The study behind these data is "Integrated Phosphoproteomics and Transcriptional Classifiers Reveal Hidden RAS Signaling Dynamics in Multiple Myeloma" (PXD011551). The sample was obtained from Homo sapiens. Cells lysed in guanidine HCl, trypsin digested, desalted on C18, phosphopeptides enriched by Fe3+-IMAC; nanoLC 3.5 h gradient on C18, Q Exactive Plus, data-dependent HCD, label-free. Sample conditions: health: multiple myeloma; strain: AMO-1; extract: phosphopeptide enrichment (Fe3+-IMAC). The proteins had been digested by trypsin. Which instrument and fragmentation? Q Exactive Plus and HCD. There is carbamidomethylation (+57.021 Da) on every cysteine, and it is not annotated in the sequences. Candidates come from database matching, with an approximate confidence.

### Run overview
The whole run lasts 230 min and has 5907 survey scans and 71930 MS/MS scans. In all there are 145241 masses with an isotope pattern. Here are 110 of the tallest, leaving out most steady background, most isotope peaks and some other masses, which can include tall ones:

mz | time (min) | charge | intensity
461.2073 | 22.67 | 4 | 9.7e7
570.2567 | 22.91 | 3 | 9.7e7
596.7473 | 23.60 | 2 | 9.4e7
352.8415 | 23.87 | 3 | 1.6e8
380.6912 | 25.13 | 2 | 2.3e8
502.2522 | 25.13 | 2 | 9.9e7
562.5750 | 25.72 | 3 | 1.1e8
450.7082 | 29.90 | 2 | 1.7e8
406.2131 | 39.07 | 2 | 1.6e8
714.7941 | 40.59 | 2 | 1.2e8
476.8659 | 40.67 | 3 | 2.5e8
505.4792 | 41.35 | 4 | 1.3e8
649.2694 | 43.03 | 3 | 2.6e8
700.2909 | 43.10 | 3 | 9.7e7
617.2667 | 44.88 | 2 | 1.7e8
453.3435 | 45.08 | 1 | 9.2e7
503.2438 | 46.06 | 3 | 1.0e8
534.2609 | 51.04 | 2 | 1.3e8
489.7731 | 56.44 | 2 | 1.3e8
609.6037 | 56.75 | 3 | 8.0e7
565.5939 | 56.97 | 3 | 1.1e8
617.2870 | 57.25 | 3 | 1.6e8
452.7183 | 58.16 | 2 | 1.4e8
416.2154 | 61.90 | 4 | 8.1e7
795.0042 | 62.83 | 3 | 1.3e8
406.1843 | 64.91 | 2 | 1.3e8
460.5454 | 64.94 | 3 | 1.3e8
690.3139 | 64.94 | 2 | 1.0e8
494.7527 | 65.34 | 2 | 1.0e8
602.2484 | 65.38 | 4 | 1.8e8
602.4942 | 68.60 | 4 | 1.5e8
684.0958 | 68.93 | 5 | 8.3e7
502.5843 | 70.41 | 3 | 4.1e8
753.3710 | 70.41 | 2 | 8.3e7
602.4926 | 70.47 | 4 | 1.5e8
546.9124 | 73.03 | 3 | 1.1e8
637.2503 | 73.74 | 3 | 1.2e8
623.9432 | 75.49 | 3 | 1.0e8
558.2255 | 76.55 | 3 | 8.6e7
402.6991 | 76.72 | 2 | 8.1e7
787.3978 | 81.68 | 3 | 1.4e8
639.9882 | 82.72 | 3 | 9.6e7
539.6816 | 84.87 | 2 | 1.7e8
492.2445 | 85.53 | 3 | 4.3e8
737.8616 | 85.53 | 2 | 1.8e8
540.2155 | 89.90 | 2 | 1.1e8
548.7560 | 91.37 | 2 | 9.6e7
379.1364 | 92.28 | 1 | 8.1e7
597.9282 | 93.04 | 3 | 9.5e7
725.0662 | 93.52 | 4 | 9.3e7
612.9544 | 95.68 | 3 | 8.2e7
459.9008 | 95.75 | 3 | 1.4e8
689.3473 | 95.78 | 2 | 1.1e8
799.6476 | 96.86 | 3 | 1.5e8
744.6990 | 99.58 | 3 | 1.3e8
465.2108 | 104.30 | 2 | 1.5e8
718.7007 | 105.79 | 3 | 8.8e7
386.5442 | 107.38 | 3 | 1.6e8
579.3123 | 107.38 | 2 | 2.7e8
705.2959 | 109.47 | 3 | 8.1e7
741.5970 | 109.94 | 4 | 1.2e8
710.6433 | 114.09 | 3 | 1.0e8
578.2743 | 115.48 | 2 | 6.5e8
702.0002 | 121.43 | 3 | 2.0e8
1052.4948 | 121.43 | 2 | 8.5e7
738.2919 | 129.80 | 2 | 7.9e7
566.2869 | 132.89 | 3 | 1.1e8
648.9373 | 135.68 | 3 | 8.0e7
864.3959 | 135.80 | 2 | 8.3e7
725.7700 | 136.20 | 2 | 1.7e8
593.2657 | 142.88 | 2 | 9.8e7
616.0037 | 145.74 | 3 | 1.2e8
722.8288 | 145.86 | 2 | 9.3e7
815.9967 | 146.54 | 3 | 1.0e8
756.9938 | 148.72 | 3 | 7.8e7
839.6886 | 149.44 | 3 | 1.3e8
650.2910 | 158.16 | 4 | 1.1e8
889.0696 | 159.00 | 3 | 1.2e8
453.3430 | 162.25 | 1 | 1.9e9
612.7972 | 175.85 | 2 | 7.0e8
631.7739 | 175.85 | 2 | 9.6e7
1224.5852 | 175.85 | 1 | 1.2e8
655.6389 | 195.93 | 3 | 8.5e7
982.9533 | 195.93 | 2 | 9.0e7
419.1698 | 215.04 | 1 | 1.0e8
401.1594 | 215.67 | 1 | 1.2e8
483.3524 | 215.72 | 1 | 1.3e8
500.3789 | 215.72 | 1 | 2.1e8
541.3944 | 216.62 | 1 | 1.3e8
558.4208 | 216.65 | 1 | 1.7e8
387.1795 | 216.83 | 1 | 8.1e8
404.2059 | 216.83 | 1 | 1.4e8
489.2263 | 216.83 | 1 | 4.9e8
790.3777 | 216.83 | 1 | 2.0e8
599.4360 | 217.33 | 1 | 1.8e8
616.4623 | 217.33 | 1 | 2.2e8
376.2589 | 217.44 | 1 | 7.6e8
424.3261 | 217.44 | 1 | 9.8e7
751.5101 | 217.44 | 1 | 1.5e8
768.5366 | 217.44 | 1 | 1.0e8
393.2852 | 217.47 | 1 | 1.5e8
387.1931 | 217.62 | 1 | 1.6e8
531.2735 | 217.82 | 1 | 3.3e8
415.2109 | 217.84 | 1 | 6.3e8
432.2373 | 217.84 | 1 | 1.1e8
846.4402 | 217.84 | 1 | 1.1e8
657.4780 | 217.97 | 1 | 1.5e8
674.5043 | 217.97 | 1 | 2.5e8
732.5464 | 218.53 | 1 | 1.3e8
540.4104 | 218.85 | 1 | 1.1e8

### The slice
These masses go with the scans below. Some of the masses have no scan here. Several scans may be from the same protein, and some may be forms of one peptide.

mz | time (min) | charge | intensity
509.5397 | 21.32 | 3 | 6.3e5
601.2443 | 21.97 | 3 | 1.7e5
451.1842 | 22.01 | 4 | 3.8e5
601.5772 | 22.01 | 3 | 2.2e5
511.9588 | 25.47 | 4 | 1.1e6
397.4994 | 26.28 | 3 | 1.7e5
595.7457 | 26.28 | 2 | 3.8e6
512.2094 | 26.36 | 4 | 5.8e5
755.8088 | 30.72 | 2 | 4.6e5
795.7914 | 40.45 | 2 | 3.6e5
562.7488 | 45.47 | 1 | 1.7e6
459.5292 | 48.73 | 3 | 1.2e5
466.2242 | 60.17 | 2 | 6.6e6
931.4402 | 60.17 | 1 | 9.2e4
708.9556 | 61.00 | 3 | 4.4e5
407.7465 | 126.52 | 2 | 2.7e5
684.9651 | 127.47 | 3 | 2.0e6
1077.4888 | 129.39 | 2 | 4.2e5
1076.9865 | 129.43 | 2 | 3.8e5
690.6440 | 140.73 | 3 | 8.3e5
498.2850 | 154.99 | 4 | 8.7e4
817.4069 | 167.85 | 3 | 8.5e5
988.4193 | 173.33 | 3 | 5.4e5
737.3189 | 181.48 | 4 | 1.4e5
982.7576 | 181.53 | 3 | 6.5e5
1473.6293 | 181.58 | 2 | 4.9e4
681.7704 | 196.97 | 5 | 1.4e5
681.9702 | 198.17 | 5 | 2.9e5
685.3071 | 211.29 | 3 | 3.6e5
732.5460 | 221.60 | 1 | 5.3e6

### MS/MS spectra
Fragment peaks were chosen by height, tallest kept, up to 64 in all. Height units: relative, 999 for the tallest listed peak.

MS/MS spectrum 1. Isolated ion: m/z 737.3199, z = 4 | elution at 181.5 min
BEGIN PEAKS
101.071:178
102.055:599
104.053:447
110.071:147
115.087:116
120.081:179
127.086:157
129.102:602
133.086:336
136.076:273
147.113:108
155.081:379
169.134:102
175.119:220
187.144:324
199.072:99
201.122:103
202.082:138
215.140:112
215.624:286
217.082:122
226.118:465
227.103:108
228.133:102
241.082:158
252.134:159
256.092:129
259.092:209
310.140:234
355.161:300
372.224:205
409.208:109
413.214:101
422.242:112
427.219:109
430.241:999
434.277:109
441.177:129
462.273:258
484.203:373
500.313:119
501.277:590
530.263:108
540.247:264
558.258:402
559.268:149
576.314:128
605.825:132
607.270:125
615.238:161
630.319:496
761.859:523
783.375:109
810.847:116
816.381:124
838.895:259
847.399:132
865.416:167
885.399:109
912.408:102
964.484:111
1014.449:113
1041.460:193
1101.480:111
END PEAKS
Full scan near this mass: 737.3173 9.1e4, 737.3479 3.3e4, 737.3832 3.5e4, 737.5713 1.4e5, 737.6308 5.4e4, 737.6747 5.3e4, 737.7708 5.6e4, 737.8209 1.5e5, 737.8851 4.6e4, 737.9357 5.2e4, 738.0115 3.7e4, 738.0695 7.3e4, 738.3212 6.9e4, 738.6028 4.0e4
Proposed peptides:
#1 MPETVPQEEMPGPPLNSES[+79.9663]GEEAPTGR [90%]
#2 MPETVPQEEMPGPPLNS[+79.9663]ESGEEAPTGR [5%]
Source protein: DNA-directed RNA polymerase I subunit RPA34 (POLR1G, O15446)
Fragment ions, assuming the first:
101.071 Imm-Q
102.055 Imm-E
104.053 Imm-M
175.119 y1
215.624 y4++
252.134 internal-PGP
355.161 internal-PQE
413.214 y4-NH3
422.242 internal-PPLN
427.219 internal-PETV
430.241 y4
441.177 b4-H2O
462.273 internal-PGPPL
484.203 internal-PQEE
501.277 y5
530.263 a5
540.247 b5-H2O
558.258 b5
576.314 internal-PGPPLN
630.319 y6
761.859 y15-H3PO4++
783.375 b7
810.847 y15++
816.381 y8
838.895 y17-H3PO4++
885.399 y9-H3PO4
912.408 b8
1014.449 y10-H3PO4
1041.460 b9
1101.480 y11-H3PO4

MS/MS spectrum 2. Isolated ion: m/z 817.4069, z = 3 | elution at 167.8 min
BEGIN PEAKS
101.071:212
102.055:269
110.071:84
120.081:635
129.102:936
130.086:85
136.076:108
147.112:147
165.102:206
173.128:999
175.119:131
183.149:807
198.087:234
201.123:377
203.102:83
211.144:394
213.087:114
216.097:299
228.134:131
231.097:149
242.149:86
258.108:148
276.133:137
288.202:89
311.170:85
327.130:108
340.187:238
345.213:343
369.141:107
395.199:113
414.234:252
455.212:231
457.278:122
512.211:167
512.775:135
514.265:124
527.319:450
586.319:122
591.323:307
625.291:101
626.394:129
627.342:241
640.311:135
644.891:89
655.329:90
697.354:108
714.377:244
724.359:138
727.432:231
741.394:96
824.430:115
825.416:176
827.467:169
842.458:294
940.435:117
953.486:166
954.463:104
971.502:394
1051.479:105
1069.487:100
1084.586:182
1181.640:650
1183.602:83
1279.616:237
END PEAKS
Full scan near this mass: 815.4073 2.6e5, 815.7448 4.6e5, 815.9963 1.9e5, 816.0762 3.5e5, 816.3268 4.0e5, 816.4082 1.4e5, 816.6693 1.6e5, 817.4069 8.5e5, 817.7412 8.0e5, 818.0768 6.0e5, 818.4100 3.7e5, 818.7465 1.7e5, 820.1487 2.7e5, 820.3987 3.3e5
Proposed peptides:
#1 TVKQEQINTEPLEDTVLS[+79.9663]PTK [99%]
Source protein: DNA-directed RNA polymerase I subunit RPA34 (POLR1G, O15446)
Fragment ions:
101.071 Imm-Q
102.055 Imm-E
129.102 y1-H2O
130.086 y1-NH3
147.112 y1
173.128 a2
183.149 internal-PL-CO
198.087 internal-NT-H2O
201.123 b2
203.102 internal-TE-CO
211.144 internal-PL
213.087 internal-TE-H2O
216.097 internal-NT
228.134 internal-IN
231.097 internal-TE
242.149 internal-QI
258.108 internal-QE
340.187 internal-EPL
345.213 y3
414.234 b7++
455.212 internal-PLED
457.278 b4
512.211 y4
512.775 b9-H2O++
514.265 internal-KQEQ
527.319 y5-H3PO4
586.319 b5
591.323 y11-H3PO4++
625.291 y5
640.311 y11++
655.329 internal-PLEDTV
697.354 b6-NH3
714.377 b6
724.359 y6
727.432 y7-H3PO4
825.416 y7
827.467 b7
842.458 y8-H3PO4
940.435 y8
971.502 y9-H3PO4
1051.479 y9-H2O
1069.487 y9
1084.586 y10-H3PO4
1181.640 y11-H3PO4
1279.616 y11

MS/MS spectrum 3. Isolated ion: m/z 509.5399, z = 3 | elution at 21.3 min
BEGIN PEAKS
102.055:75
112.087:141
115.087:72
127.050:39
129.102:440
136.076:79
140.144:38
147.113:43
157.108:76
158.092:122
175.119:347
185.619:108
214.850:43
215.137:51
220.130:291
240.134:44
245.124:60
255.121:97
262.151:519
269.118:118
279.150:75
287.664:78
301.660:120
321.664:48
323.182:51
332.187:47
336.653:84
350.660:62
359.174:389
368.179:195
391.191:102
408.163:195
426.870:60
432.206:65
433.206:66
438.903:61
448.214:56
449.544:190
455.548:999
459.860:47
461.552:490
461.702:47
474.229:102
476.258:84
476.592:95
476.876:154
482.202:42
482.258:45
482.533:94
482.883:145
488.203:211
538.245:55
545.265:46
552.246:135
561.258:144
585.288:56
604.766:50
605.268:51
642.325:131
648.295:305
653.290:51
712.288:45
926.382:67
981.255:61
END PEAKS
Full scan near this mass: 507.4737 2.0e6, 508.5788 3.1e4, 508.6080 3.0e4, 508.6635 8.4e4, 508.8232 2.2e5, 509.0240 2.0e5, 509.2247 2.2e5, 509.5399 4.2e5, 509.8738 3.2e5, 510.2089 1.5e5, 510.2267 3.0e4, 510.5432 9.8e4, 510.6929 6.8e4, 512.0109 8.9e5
Proposed peptides:
#1 RGRS[+79.9663]YDSSM[+15.9949]ESR [99%]
Source protein: Pre-mRNA-splicing factor CWC22 homolog (CWC22, Q9HCG8)
Fragment ions:
102.055 Imm-E
112.087 Imm-R-NH3
136.076 Imm-Y
157.108 y1-H2O
158.092 y1-NH3
175.119 y1
185.619 b3++
220.130 b4-H3PO4++
245.124 y2-NH3
262.151 y2
269.118 b4++
301.660 b5-H3PO4++
359.174 b6-H3PO4++
391.191 y3
408.163 b6++
474.229 y4-CH4SO
476.876 precursor-H3PO4+++
488.203 precursor-CH4SO+++
561.258 y5-CH4SO
648.295 y6-CH4SO
712.288 y6
926.382 y8-CH4SO

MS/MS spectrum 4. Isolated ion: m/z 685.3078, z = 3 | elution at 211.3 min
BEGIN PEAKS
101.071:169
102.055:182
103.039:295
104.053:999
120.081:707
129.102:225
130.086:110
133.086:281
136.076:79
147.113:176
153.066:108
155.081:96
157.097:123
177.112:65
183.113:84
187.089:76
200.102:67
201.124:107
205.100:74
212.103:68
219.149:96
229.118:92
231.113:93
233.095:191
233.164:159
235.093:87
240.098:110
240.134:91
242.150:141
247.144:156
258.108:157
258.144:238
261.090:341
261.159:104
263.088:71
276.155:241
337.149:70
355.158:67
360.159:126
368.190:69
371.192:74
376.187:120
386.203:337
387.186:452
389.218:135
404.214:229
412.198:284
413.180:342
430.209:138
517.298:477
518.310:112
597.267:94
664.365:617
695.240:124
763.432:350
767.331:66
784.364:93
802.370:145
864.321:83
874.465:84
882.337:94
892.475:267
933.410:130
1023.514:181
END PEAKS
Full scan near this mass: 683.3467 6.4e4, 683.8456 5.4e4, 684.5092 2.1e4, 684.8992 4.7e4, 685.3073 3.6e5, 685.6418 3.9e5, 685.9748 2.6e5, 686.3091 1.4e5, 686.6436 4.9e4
Proposed peptides:
#1 QAFT[+79.9663]PSSTMMEVFLQEK [95%]
Source protein: Ubiquitin-associated protein 2-like (UBAP2L, Q14157)
Fragment ions:
101.071 a1
102.055 Imm-E
104.053 Imm-M
120.081 Imm-F
129.102 y1-H2O
130.086 y1-NH3
147.113 y1
200.102 b2
201.124 internal-EV-CO
205.100 internal-TM-CO
219.149 internal-VF-CO
229.118 internal-EV
233.095 internal-TM
233.164 internal-FL-CO
235.093 internal-MM-CO
240.098 internal-QE-H2O
242.150 internal-LQ
247.144 internal-VF
258.108 internal-QE
258.144 y2-H2O
261.090 internal-ME
261.159 internal-FL
263.088 internal-MM
276.155 y2
360.159 internal-MEV
371.192 internal-LQE
376.187 internal-EVF
386.203 y3-H2O
387.186 y3-NH3
389.218 internal-FLQ
404.214 y3
430.209 b4-H3PO4
517.298 y4
664.365 y5
695.240 b6-NH3
763.432 y6
802.370 b8-H3PO4
874.465 y7-H2O
882.337 b8-H2O
892.475 y7
933.410 b9-H3PO4
1023.514 y8

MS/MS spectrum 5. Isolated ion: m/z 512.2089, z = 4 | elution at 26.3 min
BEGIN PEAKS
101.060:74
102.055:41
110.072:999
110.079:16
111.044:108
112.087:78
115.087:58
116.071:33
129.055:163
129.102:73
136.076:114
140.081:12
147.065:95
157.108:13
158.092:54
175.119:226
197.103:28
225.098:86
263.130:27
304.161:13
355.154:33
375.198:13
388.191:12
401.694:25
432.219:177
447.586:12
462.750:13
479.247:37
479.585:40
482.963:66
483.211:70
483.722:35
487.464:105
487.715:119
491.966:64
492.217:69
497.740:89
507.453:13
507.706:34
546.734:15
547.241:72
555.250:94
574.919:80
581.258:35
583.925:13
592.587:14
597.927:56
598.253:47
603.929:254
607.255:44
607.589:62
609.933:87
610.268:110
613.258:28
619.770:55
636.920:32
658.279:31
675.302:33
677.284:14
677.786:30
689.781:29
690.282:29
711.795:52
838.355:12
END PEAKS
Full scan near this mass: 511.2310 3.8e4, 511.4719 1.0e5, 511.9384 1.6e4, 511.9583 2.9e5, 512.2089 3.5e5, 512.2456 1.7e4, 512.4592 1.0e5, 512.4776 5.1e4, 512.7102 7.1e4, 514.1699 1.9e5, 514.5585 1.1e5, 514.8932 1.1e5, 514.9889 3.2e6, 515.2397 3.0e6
Proposed peptides:
#1 HSGSRSDEDRY[+79.9663]QN[+0.9840]GAER with an M+1 precursor [65%]
Source protein: Pre-mRNA-splicing factor CWC22 homolog (CWC22, Q9HCG8), if the peptide is right
Fragment ions:
102.055 Imm-E
110.072 Imm-H
112.087 Imm-R-NH3
136.076 Imm-Y
157.108 y1-H2O
158.092 y1-NH3
175.119 y1
197.103 a2
225.098 b2
263.130 b5++
304.161 y2
355.154 b7-H2O++
375.198 y3
388.191 internal-SGSR
432.219 y4
487.464 precursor-H3PO4++++
487.715 precursor-H3PO4++++ isotope
507.453 precursor-H2O++++
507.706 precursor-NH3++++
547.241 y5
658.279 y6-NH3
675.302 y6

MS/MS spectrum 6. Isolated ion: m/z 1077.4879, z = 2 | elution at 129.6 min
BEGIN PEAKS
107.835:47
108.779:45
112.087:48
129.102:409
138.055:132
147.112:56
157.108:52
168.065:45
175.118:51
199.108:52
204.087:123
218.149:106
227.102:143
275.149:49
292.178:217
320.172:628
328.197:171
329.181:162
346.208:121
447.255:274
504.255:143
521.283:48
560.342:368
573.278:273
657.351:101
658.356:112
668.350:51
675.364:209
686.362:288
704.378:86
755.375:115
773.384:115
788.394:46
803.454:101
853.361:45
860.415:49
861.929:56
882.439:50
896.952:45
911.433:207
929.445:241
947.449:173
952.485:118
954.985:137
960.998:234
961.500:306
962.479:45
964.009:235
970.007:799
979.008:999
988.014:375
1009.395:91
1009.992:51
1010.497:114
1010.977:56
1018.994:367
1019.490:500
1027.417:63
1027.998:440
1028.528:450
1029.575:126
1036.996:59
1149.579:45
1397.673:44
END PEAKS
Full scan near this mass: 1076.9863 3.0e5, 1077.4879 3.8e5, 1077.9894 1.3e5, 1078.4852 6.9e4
Proposed peptides:
#1 RYPSS[+79.9663]ISSS[+79.9663]PQKDLTQAK with an M+1 precursor [35%]
#2 RYPSSIS[+79.9663]SS[+79.9663]PQKDLTQAK with an M+1 precursor [30%]
#3 RYPSSISS[+79.9663]S[+79.9663]PQKDLTQAK with an M+1 precursor [10%]
#4 RYPSSIS[+79.9663]S[+79.9663]SPQKDLTQAK with an M+1 precursor [10%]
Source protein: Ubiquitin-associated protein 2-like (UBAP2L, Q14157)
Fragment ions, assuming the first:
112.087 Imm-R-NH3
129.102 y1-H2O
147.112 y1
218.149 y2
292.178 a2
320.172 b2
328.197 y3-H2O
329.181 y3-NH3
346.208 y3
447.255 y4
504.255 b4
560.342 y5
573.278 b5-H3PO4
657.351 y6-H2O
658.356 y6-H2O isotope
675.364 y6
686.362 b6-H3PO4
773.384 b7-H3PO4
803.454 y7
853.361 b7-H2O
860.415 b8-H3PO4
1027.417 b9-H3PO4
1027.998 precursor-H3PO4++

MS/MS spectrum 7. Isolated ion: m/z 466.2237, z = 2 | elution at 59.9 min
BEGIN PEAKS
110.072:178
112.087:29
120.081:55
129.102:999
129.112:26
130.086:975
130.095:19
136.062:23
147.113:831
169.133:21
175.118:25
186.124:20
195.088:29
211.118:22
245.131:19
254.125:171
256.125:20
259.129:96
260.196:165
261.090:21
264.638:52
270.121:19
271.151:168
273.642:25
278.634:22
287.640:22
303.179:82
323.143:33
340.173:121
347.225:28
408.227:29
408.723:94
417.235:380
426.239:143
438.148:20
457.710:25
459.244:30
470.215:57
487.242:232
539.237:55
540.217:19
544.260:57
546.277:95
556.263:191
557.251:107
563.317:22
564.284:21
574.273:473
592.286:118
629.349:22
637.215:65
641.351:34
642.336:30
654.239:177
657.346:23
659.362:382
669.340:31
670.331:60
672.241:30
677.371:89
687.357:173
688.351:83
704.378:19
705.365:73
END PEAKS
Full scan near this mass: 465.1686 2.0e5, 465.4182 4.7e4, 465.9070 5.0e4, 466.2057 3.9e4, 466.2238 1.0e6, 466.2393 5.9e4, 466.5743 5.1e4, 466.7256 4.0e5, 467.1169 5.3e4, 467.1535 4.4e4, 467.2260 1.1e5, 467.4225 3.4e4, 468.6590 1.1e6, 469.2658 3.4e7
Proposed peptides:
#1 NRS[+79.9663]FSLK [99%]
Source protein: ATP-dependent RNA helicase DDX39A (DDX39A, O00148) (or a close relative)
Fragment ions:
112.087 Imm-R-NH3
120.081 Imm-F
129.102 y1-H2O
129.112 Imm-R
130.086 y1-NH3
147.113 y1
254.125 b2-NH3
260.196 y2
271.151 b2
287.640 b5-H3PO4++
340.173 b3-H3PO4
347.225 y3
417.235 precursor-H3PO4++
438.148 b3
457.710 precursor-NH3++
487.242 b4-H3PO4
563.317 y5-H3PO4
574.273 b5-H3PO4
654.239 b5-H2O
672.241 b5
687.357 b6-H3PO4

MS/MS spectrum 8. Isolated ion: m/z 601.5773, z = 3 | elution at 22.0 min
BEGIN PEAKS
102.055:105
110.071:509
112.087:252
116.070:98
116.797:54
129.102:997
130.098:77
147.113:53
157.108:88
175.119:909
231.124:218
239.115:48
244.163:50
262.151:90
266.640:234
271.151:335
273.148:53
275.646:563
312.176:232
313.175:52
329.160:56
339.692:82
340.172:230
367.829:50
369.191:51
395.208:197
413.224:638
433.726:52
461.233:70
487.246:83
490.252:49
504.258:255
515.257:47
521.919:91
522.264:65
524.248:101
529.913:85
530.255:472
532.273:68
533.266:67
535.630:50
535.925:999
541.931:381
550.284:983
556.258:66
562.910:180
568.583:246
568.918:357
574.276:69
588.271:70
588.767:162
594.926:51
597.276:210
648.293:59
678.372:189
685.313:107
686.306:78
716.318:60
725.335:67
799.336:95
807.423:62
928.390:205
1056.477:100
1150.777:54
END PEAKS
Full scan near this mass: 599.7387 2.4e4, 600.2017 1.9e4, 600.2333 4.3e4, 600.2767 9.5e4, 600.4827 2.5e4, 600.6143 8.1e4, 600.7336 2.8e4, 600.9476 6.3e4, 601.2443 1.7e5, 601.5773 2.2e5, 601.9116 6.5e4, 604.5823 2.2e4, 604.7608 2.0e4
Proposed peptides:
#1 RNS[+79.9663]FS[+79.9663]ENEKHTHR with an M+1 precursor [99%]
Source protein: Pre-mRNA-splicing factor CWC22 homolog (CWC22, Q9HCG8)
Fragment ions:
102.055 Imm-E
110.071 Imm-H
112.087 Imm-R-NH3
157.108 y1-H2O
175.119 y1
239.115 internal-HT
266.640 y4-H2O++
271.151 b2
275.646 y4++
312.176 y2
339.692 y5++
340.172 b3-H3PO4
395.208 y3-H2O
413.224 y3
461.233 y7++
487.246 b4-H3PO4
532.273 y4-H2O
550.284 y4
568.583 precursor-H3PO4+++
568.918 precursor-H3PO4+++ isotope
678.372 y5
807.423 y6

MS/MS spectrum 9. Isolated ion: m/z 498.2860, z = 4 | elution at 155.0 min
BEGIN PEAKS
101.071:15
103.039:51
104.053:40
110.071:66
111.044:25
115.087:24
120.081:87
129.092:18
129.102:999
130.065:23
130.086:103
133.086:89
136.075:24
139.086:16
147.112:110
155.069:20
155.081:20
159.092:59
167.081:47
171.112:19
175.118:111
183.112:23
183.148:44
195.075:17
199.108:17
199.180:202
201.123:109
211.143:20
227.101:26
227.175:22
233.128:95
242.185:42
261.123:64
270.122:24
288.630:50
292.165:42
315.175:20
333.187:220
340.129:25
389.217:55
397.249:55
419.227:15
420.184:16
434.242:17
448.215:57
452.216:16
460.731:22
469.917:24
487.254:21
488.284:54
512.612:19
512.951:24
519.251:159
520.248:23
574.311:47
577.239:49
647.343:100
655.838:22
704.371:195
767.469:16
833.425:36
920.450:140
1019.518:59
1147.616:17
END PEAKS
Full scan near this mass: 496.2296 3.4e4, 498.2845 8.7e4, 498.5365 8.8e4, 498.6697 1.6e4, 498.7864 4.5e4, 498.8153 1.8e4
Proposed peptides:
#1 LLDLKPYKVSWKADGTR [99%]
Source protein: mRNA-capping enzyme (RNGTT, O60942)
Fragment ions:
136.075 Imm-Y
159.092 Imm-W
175.118 y1
199.180 a2
227.175 b2
315.175 y3-H2O
333.187 y3
389.217 internal-KPY
448.215 y4
452.216 y8-NH3++
460.731 y8++
469.917 y12+++
488.284 internal-PYKV
512.612 y13+++
512.951 y13+++ isotope
519.251 y5
574.311 y10++
647.343 y6
655.838 y11++
704.371 y12++
833.425 y7
920.450 y8
1019.518 y9
1147.616 y10

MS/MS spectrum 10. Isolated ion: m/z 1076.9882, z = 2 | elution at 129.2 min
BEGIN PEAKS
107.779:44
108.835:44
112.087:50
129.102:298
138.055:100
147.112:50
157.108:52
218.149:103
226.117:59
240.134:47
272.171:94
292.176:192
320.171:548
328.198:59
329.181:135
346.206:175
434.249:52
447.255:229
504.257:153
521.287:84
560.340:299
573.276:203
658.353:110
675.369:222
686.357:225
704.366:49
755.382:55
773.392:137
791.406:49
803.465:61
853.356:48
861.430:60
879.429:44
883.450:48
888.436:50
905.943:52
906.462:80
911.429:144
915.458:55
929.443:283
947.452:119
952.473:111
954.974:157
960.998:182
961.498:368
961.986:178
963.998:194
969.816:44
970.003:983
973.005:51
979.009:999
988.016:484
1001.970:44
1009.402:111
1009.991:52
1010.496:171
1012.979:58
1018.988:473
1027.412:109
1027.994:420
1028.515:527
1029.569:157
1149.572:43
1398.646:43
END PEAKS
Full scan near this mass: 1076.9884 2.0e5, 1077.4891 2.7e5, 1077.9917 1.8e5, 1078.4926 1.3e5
Proposed peptides:
#1 RYPSSISS[+79.9663]S[+79.9663]PQKDLTQAK [65%]
#2 RYPSSIS[+79.9663]SS[+79.9663]PQKDLTQAK [10%]
#3 RYPSSIS[+79.9663]S[+79.9663]SPQKDLTQAK [10%]
#4 RYPSS[+79.9663]ISSS[+79.9663]PQKDLTQAK [5%]
Source protein: Ubiquitin-associated protein 2-like (UBAP2L, Q14157)
Fragment ions, assuming the first:
112.087 Imm-R-NH3
129.102 y1-H2O
147.112 y1
218.149 y2
292.176 a2
320.171 b2
328.198 y3-H2O
329.181 y3-NH3
346.206 y3
447.255 y4
504.257 b4
560.340 y5
573.276 b5-H2O
675.369 y6
686.357 b6-H2O
704.366 b6
773.392 b7-H2O
791.406 b7
803.465 y7
1027.412 b9-H3PO4
1027.994 precursor-H3PO4++

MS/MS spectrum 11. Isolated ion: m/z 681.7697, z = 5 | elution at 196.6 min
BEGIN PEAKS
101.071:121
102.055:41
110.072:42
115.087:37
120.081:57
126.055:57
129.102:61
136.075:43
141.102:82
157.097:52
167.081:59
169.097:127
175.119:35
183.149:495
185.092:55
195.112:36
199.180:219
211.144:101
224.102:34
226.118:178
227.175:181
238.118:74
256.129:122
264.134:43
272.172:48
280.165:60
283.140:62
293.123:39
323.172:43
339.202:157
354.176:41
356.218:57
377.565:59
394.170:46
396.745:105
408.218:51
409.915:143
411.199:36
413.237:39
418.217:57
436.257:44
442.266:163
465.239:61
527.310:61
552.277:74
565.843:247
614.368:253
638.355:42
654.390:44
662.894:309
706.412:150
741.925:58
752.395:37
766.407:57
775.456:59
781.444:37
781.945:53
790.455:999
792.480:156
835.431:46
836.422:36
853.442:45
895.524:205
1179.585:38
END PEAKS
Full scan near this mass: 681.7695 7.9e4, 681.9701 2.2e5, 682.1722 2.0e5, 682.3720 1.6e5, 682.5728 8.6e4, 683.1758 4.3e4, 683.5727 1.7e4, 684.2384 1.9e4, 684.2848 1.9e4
Proposed peptides:
#1 ILEGPQQSLSGS[+79.9663]PLQPIPASPPPQIPPGLRPR [75%]
#2 ILEGPQQSLS[+79.9663]GSPLQPIPASPPPQIPPGLRPR [20%]
Source protein: DNA-directed RNA polymerase I subunit RPA34 (POLR1G, O15446)
Fragment ions, assuming the first:
101.071 Imm-Q
102.055 Imm-E
141.102 internal-PA-CO
157.097 internal-SP-CO
167.081 internal-SP-H2O
169.097 internal-PA
175.119 y1
183.149 internal-PL-CO
185.092 internal-SP
195.112 internal-PP
199.180 a2
211.144 internal-PL
226.118 internal-PQ
227.175 b2
238.118 internal-PAS-H2O
256.129 internal-PAS
272.172 y2
283.140 internal-GPQ
323.172 internal-PPQ
339.202 internal-PLQ
354.176 internal-PQQ
356.218 b3
377.565 y10+++
396.745 y7++
409.915 y11+++
411.199 internal-GPQQ
413.237 b4
436.257 internal-PLQP
442.266 y12+++
527.310 y15+++
565.843 y10++
614.368 y11++
638.355 b6
662.894 y12++
706.412 y13++
741.925 y14++
766.407 b7
775.456 y7-NH3
781.444 y15-H2O++
781.945 y15-NH3++
790.455 y15++
792.480 y7
835.431 b8-H2O
836.422 b8-NH3
853.442 b8
895.524 y17++

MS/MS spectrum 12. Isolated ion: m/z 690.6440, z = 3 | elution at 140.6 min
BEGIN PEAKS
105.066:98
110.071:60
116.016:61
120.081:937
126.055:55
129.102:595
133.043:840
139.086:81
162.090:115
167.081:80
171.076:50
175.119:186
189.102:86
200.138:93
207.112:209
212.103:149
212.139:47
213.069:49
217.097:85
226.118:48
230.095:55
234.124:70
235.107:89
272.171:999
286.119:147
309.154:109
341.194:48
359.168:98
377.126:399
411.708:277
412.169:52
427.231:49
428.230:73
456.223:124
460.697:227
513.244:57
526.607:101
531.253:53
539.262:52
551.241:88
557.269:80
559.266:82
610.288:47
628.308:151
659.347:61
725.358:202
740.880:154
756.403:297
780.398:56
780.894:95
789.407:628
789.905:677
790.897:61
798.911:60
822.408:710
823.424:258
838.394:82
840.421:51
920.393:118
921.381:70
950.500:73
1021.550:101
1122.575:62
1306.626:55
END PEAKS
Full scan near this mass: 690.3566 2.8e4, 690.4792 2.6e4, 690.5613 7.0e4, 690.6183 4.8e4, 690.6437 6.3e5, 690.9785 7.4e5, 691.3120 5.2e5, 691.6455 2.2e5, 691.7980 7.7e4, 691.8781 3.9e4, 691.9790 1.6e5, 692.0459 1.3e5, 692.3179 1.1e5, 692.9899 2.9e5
Proposed peptides:
#1 FSCPPNFTAKPPASES[+79.9663]PR [98%]
Source protein: DNA-directed RNA polymerase I subunit RPA34 (POLR1G, O15446)
Fragment ions:
120.081 Imm-F
133.043 Imm-C(cam)
175.119 y1
200.138 internal-AK
207.112 a2
212.103 internal-PN
217.097 b2-H2O
235.107 b2
272.171 y2
309.154 internal-PPN
341.194 y3-H3PO4
359.168 internal-PNF
377.126 b3-H2O
411.708 y8-H3PO4++
412.169 y7++
456.223 internal-PPNF
460.697 y8++
531.253 internal-PNFTA
557.269 y5-H3PO4
559.266 y15+++
628.308 y6-H3PO4
659.347 internal-PNFTAK
725.358 y7-H3PO4
740.880 y14-H3PO4++
789.407 y15-H3PO4++
789.905 y15-H3PO4++ isotope
822.408 y8-H3PO4
838.394 y15++
920.393 y8
950.500 y9-H3PO4
1021.550 y10-H3PO4

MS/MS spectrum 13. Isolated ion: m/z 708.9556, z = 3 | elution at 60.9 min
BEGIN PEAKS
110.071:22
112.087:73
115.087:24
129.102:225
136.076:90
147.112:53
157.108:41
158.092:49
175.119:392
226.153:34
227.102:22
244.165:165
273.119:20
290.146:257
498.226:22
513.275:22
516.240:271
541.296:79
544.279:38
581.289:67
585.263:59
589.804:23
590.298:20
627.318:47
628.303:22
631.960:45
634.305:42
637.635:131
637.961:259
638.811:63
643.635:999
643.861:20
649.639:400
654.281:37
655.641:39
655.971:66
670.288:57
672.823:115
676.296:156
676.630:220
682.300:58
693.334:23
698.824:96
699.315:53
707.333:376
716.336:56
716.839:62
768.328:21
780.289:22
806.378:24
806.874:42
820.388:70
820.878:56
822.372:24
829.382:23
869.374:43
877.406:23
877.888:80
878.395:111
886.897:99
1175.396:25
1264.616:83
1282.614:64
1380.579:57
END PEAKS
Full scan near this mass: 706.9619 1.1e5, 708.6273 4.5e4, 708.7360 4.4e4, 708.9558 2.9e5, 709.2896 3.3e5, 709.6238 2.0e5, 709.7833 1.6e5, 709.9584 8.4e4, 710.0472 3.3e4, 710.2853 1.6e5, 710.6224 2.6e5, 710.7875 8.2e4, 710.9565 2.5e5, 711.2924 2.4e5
Proposed peptides:
#1 RENLNSYQRNS[+79.9663]S[+79.9663]PEDR [98%]
Source protein: Pre-mRNA-splicing factor CWC22 homolog (CWC22, Q9HCG8)
Fragment ions:
112.087 Imm-R-NH3
136.076 Imm-Y
157.108 y1-H2O
158.092 y1-NH3
175.119 y1
273.119 y2-NH3
290.146 y2
498.226 y4-H2O
513.275 b4
516.240 y4
581.289 b9++
585.263 y5-H3PO4
627.318 b5
672.823 b11-H3PO4++
676.296 precursor-H3PO4+++
676.630 precursor-H3PO4+++ isotope
869.374 b14-H3PO4++
877.406 b7

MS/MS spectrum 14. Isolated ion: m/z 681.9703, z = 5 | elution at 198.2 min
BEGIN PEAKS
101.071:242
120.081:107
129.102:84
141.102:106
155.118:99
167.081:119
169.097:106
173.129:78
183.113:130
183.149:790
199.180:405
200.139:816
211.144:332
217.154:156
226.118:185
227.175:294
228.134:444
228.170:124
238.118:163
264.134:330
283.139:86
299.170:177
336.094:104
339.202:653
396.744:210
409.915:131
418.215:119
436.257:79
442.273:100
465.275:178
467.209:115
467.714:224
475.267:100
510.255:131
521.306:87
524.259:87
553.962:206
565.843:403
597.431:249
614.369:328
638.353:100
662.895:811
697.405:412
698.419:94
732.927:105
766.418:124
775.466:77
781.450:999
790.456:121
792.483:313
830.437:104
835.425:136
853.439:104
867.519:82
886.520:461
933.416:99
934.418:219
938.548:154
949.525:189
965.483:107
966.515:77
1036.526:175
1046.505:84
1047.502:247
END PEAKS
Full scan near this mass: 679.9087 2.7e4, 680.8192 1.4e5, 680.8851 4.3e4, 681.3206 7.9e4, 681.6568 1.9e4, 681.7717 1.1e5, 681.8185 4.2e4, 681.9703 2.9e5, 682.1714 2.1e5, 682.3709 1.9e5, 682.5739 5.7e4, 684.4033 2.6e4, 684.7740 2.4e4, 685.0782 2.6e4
Proposed peptides:
#1 ILEGPQQSLSGSPLQPIPAS[+79.9663]PPPQIPPGLRPR with an M+1 precursor [90%]
Source protein: DNA-directed RNA polymerase I subunit RPA34 (POLR1G, O15446)
Fragment ions:
101.071 Imm-Q
141.102 internal-PA-CO
169.097 internal-PA
183.149 internal-PL-CO
199.180 a2
211.144 internal-PL
226.118 internal-PQ
227.175 b2
283.139 internal-GPQ
336.094 internal-PAS[+79.9663]
339.202 internal-PLQ
396.744 y7++
409.915 y11+++
436.257 internal-PLQP
553.962 y15+++
565.843 y10++
614.369 y11++
638.353 b6
662.895 y12++
697.405 y13-H3PO4++
732.927 y14-H3PO4++
781.450 y15-H3PO4++
792.483 y7
830.437 y15++
835.425 b8-H2O
853.439 b8
886.520 y17-H3PO4++
966.515 b9
1036.526 b10-NH3

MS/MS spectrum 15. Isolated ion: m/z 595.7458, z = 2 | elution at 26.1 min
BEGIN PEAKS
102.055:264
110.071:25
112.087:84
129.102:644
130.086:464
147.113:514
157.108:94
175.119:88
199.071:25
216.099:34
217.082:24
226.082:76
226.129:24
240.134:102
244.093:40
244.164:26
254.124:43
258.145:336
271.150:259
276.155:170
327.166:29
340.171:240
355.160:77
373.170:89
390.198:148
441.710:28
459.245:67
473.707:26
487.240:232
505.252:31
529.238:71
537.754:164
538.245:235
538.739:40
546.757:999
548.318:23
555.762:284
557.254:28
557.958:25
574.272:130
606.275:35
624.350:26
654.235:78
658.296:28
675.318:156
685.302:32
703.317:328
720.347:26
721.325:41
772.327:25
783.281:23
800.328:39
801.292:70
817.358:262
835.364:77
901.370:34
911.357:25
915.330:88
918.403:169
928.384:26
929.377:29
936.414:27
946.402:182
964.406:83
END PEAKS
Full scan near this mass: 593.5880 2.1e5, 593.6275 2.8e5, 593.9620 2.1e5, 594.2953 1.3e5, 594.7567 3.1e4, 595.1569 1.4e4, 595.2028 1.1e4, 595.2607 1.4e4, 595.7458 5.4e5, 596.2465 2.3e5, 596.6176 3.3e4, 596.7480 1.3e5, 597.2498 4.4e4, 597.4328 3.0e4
Proposed peptides:
#1 RNS[+79.9663]FSENEK [98%]
Source protein: Pre-mRNA-splicing factor CWC22 homolog (CWC22, Q9HCG8)
Fragment ions:
102.055 Imm-E
112.087 Imm-R-NH3
129.102 y1-H2O
130.086 y1-NH3
147.113 y1
199.071 internal-SE-H2O
216.099 internal-EN-CO
217.082 internal-SE
226.082 internal-EN-H2O
244.093 internal-EN
254.124 b2-NH3
258.145 y2-H2O
271.150 b2
276.155 y2
340.171 b3-H3PO4
373.170 y3-NH3
390.198 y3
473.707 b8-H3PO4++
487.240 b4-H3PO4
546.757 precursor-H3PO4++
574.272 b5-H3PO4
606.275 y5
654.235 b5-H2O
703.317 b6-H3PO4
783.281 b6-H2O
801.292 b6
817.358 b7-H3PO4
915.330 b7
946.402 b8-H3PO4

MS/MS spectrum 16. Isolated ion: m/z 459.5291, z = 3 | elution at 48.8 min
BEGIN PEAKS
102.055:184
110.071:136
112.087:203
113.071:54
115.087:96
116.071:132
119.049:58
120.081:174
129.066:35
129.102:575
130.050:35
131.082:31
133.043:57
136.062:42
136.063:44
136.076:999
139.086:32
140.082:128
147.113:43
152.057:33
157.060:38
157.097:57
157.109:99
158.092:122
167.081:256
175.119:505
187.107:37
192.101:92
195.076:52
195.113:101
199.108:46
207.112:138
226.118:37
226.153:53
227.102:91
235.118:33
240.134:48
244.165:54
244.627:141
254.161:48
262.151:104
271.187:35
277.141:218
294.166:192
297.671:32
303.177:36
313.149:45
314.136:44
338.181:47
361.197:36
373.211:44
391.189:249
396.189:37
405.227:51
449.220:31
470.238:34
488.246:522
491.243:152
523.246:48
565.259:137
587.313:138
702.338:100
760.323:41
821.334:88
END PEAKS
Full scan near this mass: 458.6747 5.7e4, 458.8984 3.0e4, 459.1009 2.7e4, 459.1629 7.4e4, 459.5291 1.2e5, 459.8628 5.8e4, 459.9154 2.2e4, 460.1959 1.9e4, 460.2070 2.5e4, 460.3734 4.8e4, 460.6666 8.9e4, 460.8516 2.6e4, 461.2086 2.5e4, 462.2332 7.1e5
Proposed peptides:
#1 YT[+79.9663]SDKDVPSER [65%]
#2 YTS[+79.9663]DKDVPSER [30%]
Source protein: Pre-mRNA-splicing factor CWC22 homolog (CWC22, Q9HCG8)
Fragment ions, assuming the first:
102.055 Imm-E
112.087 Imm-R-NH3
136.076 Imm-Y
157.109 y1-H2O
158.092 y1-NH3
175.119 y1
244.627 y4++
314.136 internal-PSE
391.189 y3
470.238 y4-H2O
488.246 y4
587.313 y5
702.338 y6

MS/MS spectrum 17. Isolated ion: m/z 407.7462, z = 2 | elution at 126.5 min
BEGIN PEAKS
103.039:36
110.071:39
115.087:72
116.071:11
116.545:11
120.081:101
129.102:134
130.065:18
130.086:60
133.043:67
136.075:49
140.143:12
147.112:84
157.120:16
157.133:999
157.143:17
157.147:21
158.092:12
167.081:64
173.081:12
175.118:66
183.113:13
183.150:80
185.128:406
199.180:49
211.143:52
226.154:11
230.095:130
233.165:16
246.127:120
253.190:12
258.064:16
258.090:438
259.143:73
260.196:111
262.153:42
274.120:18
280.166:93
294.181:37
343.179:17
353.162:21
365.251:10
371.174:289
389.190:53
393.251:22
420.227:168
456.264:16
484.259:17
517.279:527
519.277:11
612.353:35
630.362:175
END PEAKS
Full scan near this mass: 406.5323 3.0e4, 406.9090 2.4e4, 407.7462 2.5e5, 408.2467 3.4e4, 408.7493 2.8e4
Proposed peptides:
#1 AILPCIK [55%]
#2 AIIPCIK [30%]
Source protein: Eukaryotic initiation factor 4A-I (EIF4A1, P60842) (or a close relative)
Fragment ions, assuming the first:
129.102 y1-H2O
130.086 y1-NH3
133.043 Imm-C(cam)
147.112 y1
157.133 a2
183.150 internal-LP-CO
185.128 b2
211.143 internal-LP
230.095 internal-PC-CO
246.127 internal-CI-CO
258.090 internal-PC
259.143 y4++
260.196 y2
274.120 internal-CI
371.174 internal-LPC
420.227 y3
484.259 internal-ILPC
517.279 y4
630.362 y5

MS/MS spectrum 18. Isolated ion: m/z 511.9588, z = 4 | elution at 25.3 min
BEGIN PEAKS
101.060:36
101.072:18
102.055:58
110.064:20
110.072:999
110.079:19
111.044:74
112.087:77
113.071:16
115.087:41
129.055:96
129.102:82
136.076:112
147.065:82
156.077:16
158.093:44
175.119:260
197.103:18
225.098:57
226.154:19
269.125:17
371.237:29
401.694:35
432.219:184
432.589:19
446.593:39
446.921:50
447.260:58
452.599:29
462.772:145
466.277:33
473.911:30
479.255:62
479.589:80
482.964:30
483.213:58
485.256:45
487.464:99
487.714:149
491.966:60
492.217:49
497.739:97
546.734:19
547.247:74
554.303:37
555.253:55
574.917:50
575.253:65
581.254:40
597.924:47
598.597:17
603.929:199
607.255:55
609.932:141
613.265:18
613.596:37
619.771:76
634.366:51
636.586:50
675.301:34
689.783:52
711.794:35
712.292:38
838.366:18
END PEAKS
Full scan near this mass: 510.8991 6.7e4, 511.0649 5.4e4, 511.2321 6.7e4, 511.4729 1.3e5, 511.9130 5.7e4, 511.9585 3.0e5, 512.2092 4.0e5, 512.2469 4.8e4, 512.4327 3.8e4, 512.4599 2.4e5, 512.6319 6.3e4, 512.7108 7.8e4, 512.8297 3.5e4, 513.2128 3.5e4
Proposed peptides: none found

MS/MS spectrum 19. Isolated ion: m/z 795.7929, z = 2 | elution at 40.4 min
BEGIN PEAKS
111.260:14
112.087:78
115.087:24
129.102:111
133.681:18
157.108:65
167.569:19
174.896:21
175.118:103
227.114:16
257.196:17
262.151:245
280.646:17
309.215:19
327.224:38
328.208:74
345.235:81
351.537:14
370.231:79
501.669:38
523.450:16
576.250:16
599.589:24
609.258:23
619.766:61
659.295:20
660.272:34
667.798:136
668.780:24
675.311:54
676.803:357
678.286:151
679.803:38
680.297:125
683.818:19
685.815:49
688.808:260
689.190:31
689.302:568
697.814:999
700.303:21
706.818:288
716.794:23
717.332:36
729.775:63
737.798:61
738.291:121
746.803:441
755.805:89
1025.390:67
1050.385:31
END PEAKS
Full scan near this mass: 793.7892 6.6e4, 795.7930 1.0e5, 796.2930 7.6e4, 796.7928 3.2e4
Proposed peptides:
#1 RGRS[+79.9663]YDS[+79.9663]SMESR [65%]
#2 RGRS[+79.9663]YDSS[+79.9663]MESR [15%]
#3 RGRSY[+79.9663]DS[+79.9663]SMESR [10%]
#4 RGRS[+79.9663]YDSSMES[+79.9663]R [5%]
Source protein: Pre-mRNA-splicing factor CWC22 homolog (CWC22, Q9HCG8)
Fragment ions, assuming the first:
112.087 Imm-R-NH3
157.108 y1-H2O
175.118 y1
262.151 y2
370.231 b3
609.258 y5
678.286 y6-H3PO4
700.303 b5
717.332 b6-H3PO4
746.803 precursor-H3PO4++

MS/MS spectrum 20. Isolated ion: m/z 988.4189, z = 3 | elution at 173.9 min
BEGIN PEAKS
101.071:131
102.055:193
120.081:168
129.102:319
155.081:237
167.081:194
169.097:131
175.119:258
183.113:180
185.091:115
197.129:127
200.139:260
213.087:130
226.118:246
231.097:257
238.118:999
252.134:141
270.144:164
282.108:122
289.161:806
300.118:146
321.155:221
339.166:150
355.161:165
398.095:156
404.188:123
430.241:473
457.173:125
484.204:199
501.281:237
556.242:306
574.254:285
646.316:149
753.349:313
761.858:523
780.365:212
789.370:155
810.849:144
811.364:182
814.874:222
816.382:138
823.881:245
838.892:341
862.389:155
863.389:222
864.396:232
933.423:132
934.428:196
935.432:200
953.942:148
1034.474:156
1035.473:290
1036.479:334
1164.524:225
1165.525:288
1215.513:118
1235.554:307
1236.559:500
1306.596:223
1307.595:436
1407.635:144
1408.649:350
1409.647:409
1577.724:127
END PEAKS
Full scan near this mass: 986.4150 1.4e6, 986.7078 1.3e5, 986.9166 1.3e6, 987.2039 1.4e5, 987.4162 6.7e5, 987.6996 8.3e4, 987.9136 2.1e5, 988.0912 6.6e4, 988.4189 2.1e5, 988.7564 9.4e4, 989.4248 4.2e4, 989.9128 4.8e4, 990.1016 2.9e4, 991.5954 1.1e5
Proposed peptides:
#1 M[+15.9949]PETVPQEEMPGPPLNSES[+79.9663]GEEAPTGR with an M+1 precursor [50%]
#2 M[+15.9949]PETVPQEEMPGPPLNS[+79.9663]ESGEEAPTGR with an M+1 precursor [30%]
#3 M[+15.9949]PETVPQ[+0.9840]EEMPGPPLNS[+79.9663]ESGEEAPTGR [5%]
Source protein: DNA-directed RNA polymerase I subunit RPA34 (POLR1G, O15446)
Fragment ions, assuming the first:
101.071 Imm-Q
102.055 Imm-E
175.119 y1
252.134 internal-PGP
270.144 internal-APT
355.161 internal-PQE
430.241 y4
457.173 b4-H2O
484.204 internal-PQEE
501.281 y5
556.242 b5-H2O
574.254 b5
761.858 y15-H3PO4++
810.849 y15++
816.382 y8
838.892 y17-H3PO4++
1215.513 y12-H3PO4

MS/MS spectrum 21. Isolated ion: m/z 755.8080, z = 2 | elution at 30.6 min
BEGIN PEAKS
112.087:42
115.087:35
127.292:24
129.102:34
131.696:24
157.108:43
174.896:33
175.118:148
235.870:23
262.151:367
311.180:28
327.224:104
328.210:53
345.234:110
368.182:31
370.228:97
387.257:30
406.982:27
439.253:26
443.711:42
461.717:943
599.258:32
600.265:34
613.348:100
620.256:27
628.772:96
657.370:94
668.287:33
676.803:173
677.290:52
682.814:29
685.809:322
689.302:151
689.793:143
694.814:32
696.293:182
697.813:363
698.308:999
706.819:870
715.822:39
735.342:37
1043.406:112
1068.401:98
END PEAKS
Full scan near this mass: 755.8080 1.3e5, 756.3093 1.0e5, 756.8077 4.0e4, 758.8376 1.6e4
Compared with scan 3, the neutral mass is about 16.00 Da lighter. Shared peaks include that scan's y1 and y2. Shifted by that mass: that scan's y6 to 696.293.
Proposed peptides:
#1 RGRS[+79.9663]YDSSMESR [60%]
#2 RGRSYDS[+79.9663]SMESR [20%]
#3 RGRSYDSS[+79.9663]MESR [10%]
Source protein: Pre-mRNA-splicing factor CWC22 homolog (CWC22, Q9HCG8)
Fragment ions, assuming the first:
112.087 Imm-R-NH3
157.108 y1-H2O
175.118 y1
262.151 y2
370.228 b3
439.253 b4-H3PO4
600.265 y10-H3PO4++
628.772 y11-H3PO4++
696.293 y6
706.819 precursor-H3PO4++
1043.406 y9-H3PO4

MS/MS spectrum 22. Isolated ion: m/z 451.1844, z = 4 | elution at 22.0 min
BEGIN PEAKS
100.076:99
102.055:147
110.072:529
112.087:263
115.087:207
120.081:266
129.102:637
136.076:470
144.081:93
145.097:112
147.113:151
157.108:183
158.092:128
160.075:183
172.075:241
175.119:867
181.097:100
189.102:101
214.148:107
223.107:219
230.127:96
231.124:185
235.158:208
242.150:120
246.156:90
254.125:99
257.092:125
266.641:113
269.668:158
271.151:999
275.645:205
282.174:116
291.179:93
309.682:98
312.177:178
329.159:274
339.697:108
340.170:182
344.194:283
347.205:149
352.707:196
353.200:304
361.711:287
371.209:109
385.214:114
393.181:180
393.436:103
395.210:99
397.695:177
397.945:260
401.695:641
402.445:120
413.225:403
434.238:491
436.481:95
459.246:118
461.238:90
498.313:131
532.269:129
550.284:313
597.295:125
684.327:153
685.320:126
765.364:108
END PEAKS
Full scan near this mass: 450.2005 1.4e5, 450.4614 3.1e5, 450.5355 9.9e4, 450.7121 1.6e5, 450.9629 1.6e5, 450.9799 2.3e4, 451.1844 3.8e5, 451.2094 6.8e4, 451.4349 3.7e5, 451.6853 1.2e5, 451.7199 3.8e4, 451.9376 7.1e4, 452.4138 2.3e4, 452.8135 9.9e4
Proposed peptides:
#1 RNS[+79.9663]FS[+79.9663]ENEKHTHR [99%]
Source protein: Pre-mRNA-splicing factor CWC22 homolog (CWC22, Q9HCG8)
Fragment ions:
102.055 Imm-E
110.072 Imm-H
112.087 Imm-R-NH3
120.081 Imm-F
157.108 y1-H2O
158.092 y1-NH3
175.119 y1
254.125 b2-NH3
266.641 y4-H2O++
271.151 b2
275.645 y4++
312.177 y2
339.697 y5++
340.170 b3-H3PO4
413.225 y3
461.238 y7++
532.269 y4-H2O
550.284 y4

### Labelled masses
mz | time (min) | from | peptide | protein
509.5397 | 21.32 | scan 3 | RGRS[+79.9663]YDSSM[+15.9949]ESR | CWC22
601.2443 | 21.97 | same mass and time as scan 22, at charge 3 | RNS[+79.9663]FS[+79.9663]ENEKHTHR | CWC22
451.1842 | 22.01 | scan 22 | RNS[+79.9663]FS[+79.9663]ENEKHTHR | CWC22
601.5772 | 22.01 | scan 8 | RNS[+79.9663]FS[+79.9663]ENEKHTHR with an M+1 precursor | CWC22
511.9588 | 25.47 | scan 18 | unknown | -
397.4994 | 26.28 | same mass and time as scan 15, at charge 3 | RNS[+79.9663]FSENEK | CWC22
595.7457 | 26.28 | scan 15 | RNS[+79.9663]FSENEK | CWC22
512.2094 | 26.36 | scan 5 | HSGSRSDEDRY[+79.9663]QN[+0.9840]GAER with an M+1 precursor (uncertain) | CWC22, if the peptide is right
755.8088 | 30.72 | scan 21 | RGRS[+79.9663]YDSSMESR (site uncertain) | CWC22
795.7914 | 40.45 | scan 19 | RGRS[+79.9663]YDS[+79.9663]SMESR (site uncertain) | CWC22
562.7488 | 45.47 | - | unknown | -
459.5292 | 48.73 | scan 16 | YT[+79.9663]SDKDVPSER (site uncertain) | CWC22
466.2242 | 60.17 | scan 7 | NRS[+79.9663]FSLK | DDX39A (or a close relative)
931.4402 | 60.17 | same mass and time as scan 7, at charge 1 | NRS[+79.9663]FSLK | DDX39A (or a close relative)
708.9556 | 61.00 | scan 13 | RENLNSYQRNS[+79.9663]S[+79.9663]PEDR | CWC22
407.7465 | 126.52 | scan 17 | AILPCIK (I or L uncertain) | EIF4A1 (or a close relative)
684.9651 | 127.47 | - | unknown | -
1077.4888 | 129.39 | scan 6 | RYPSS[+79.9663]ISSS[+79.9663]PQKDLTQAK with an M+1 precursor (site uncertain) | UBAP2L
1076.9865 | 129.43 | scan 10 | RYPSSISS[+79.9663]S[+79.9663]PQKDLTQAK (site uncertain) | UBAP2L
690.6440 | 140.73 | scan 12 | FSCPPNFTAKPPASES[+79.9663]PR | POLR1G
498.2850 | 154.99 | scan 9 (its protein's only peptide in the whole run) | LLDLKPYKVSWKADGTR | RNGTT (rests on one peptide)
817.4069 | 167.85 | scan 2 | TVKQEQINTEPLEDTVLS[+79.9663]PTK | POLR1G
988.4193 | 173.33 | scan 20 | M[+15.9949]PETVPQEEMPGPPLNSES[+79.9663]GEEAPTGR with an M+1 precursor (modification uncertain) | POLR1G
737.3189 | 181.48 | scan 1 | MPETVPQEEMPGPPLNSES[+79.9663]GEEAPTGR (site uncertain) | POLR1G
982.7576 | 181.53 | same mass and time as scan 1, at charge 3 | MPETVPQEEMPGPPLNSES[+79.9663]GEEAPTGR (site uncertain) | POLR1G
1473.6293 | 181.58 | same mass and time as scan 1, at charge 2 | MPETVPQEEMPGPPLNSES[+79.9663]GEEAPTGR (site uncertain) | POLR1G
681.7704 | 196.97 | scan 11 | ILEGPQQSLSGS[+79.9663]PLQPIPASPPPQIPPGLRPR (site uncertain) | POLR1G
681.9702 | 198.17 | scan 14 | ILEGPQQSLSGSPLQPIPAS[+79.9663]PPPQIPPGLRPR with an M+1 precursor | POLR1G
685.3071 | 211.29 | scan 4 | QAFT[+79.9663]PSSTMMEVFLQEK | UBAP2L
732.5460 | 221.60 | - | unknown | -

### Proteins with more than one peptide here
- Scans 1, 2, 11, 12, 14 and 20: 4 peptides of DNA-directed RNA polymerase I subunit RPA34 (POLR1G, O15446). These scans cover residues 12-29, 117-148, 268-288 and 472-498 of its 510 residues.
- Scans 3, 8, 13, 15, 16, 19, 21 and 22: 5 peptides of Pre-mRNA-splicing factor CWC22 homolog (CWC22, Q9HCG8). These scans cover residues 17-32, 58-69, 784-794 and 827-839 of its 908 residues. Scan 5 may belong here too.
- Scans 4, 6 and 10: 2 peptides of Ubiquitin-associated protein 2-like (UBAP2L, Q14157). These scans cover residues 422-438 and 601-618 of its 1087 residues.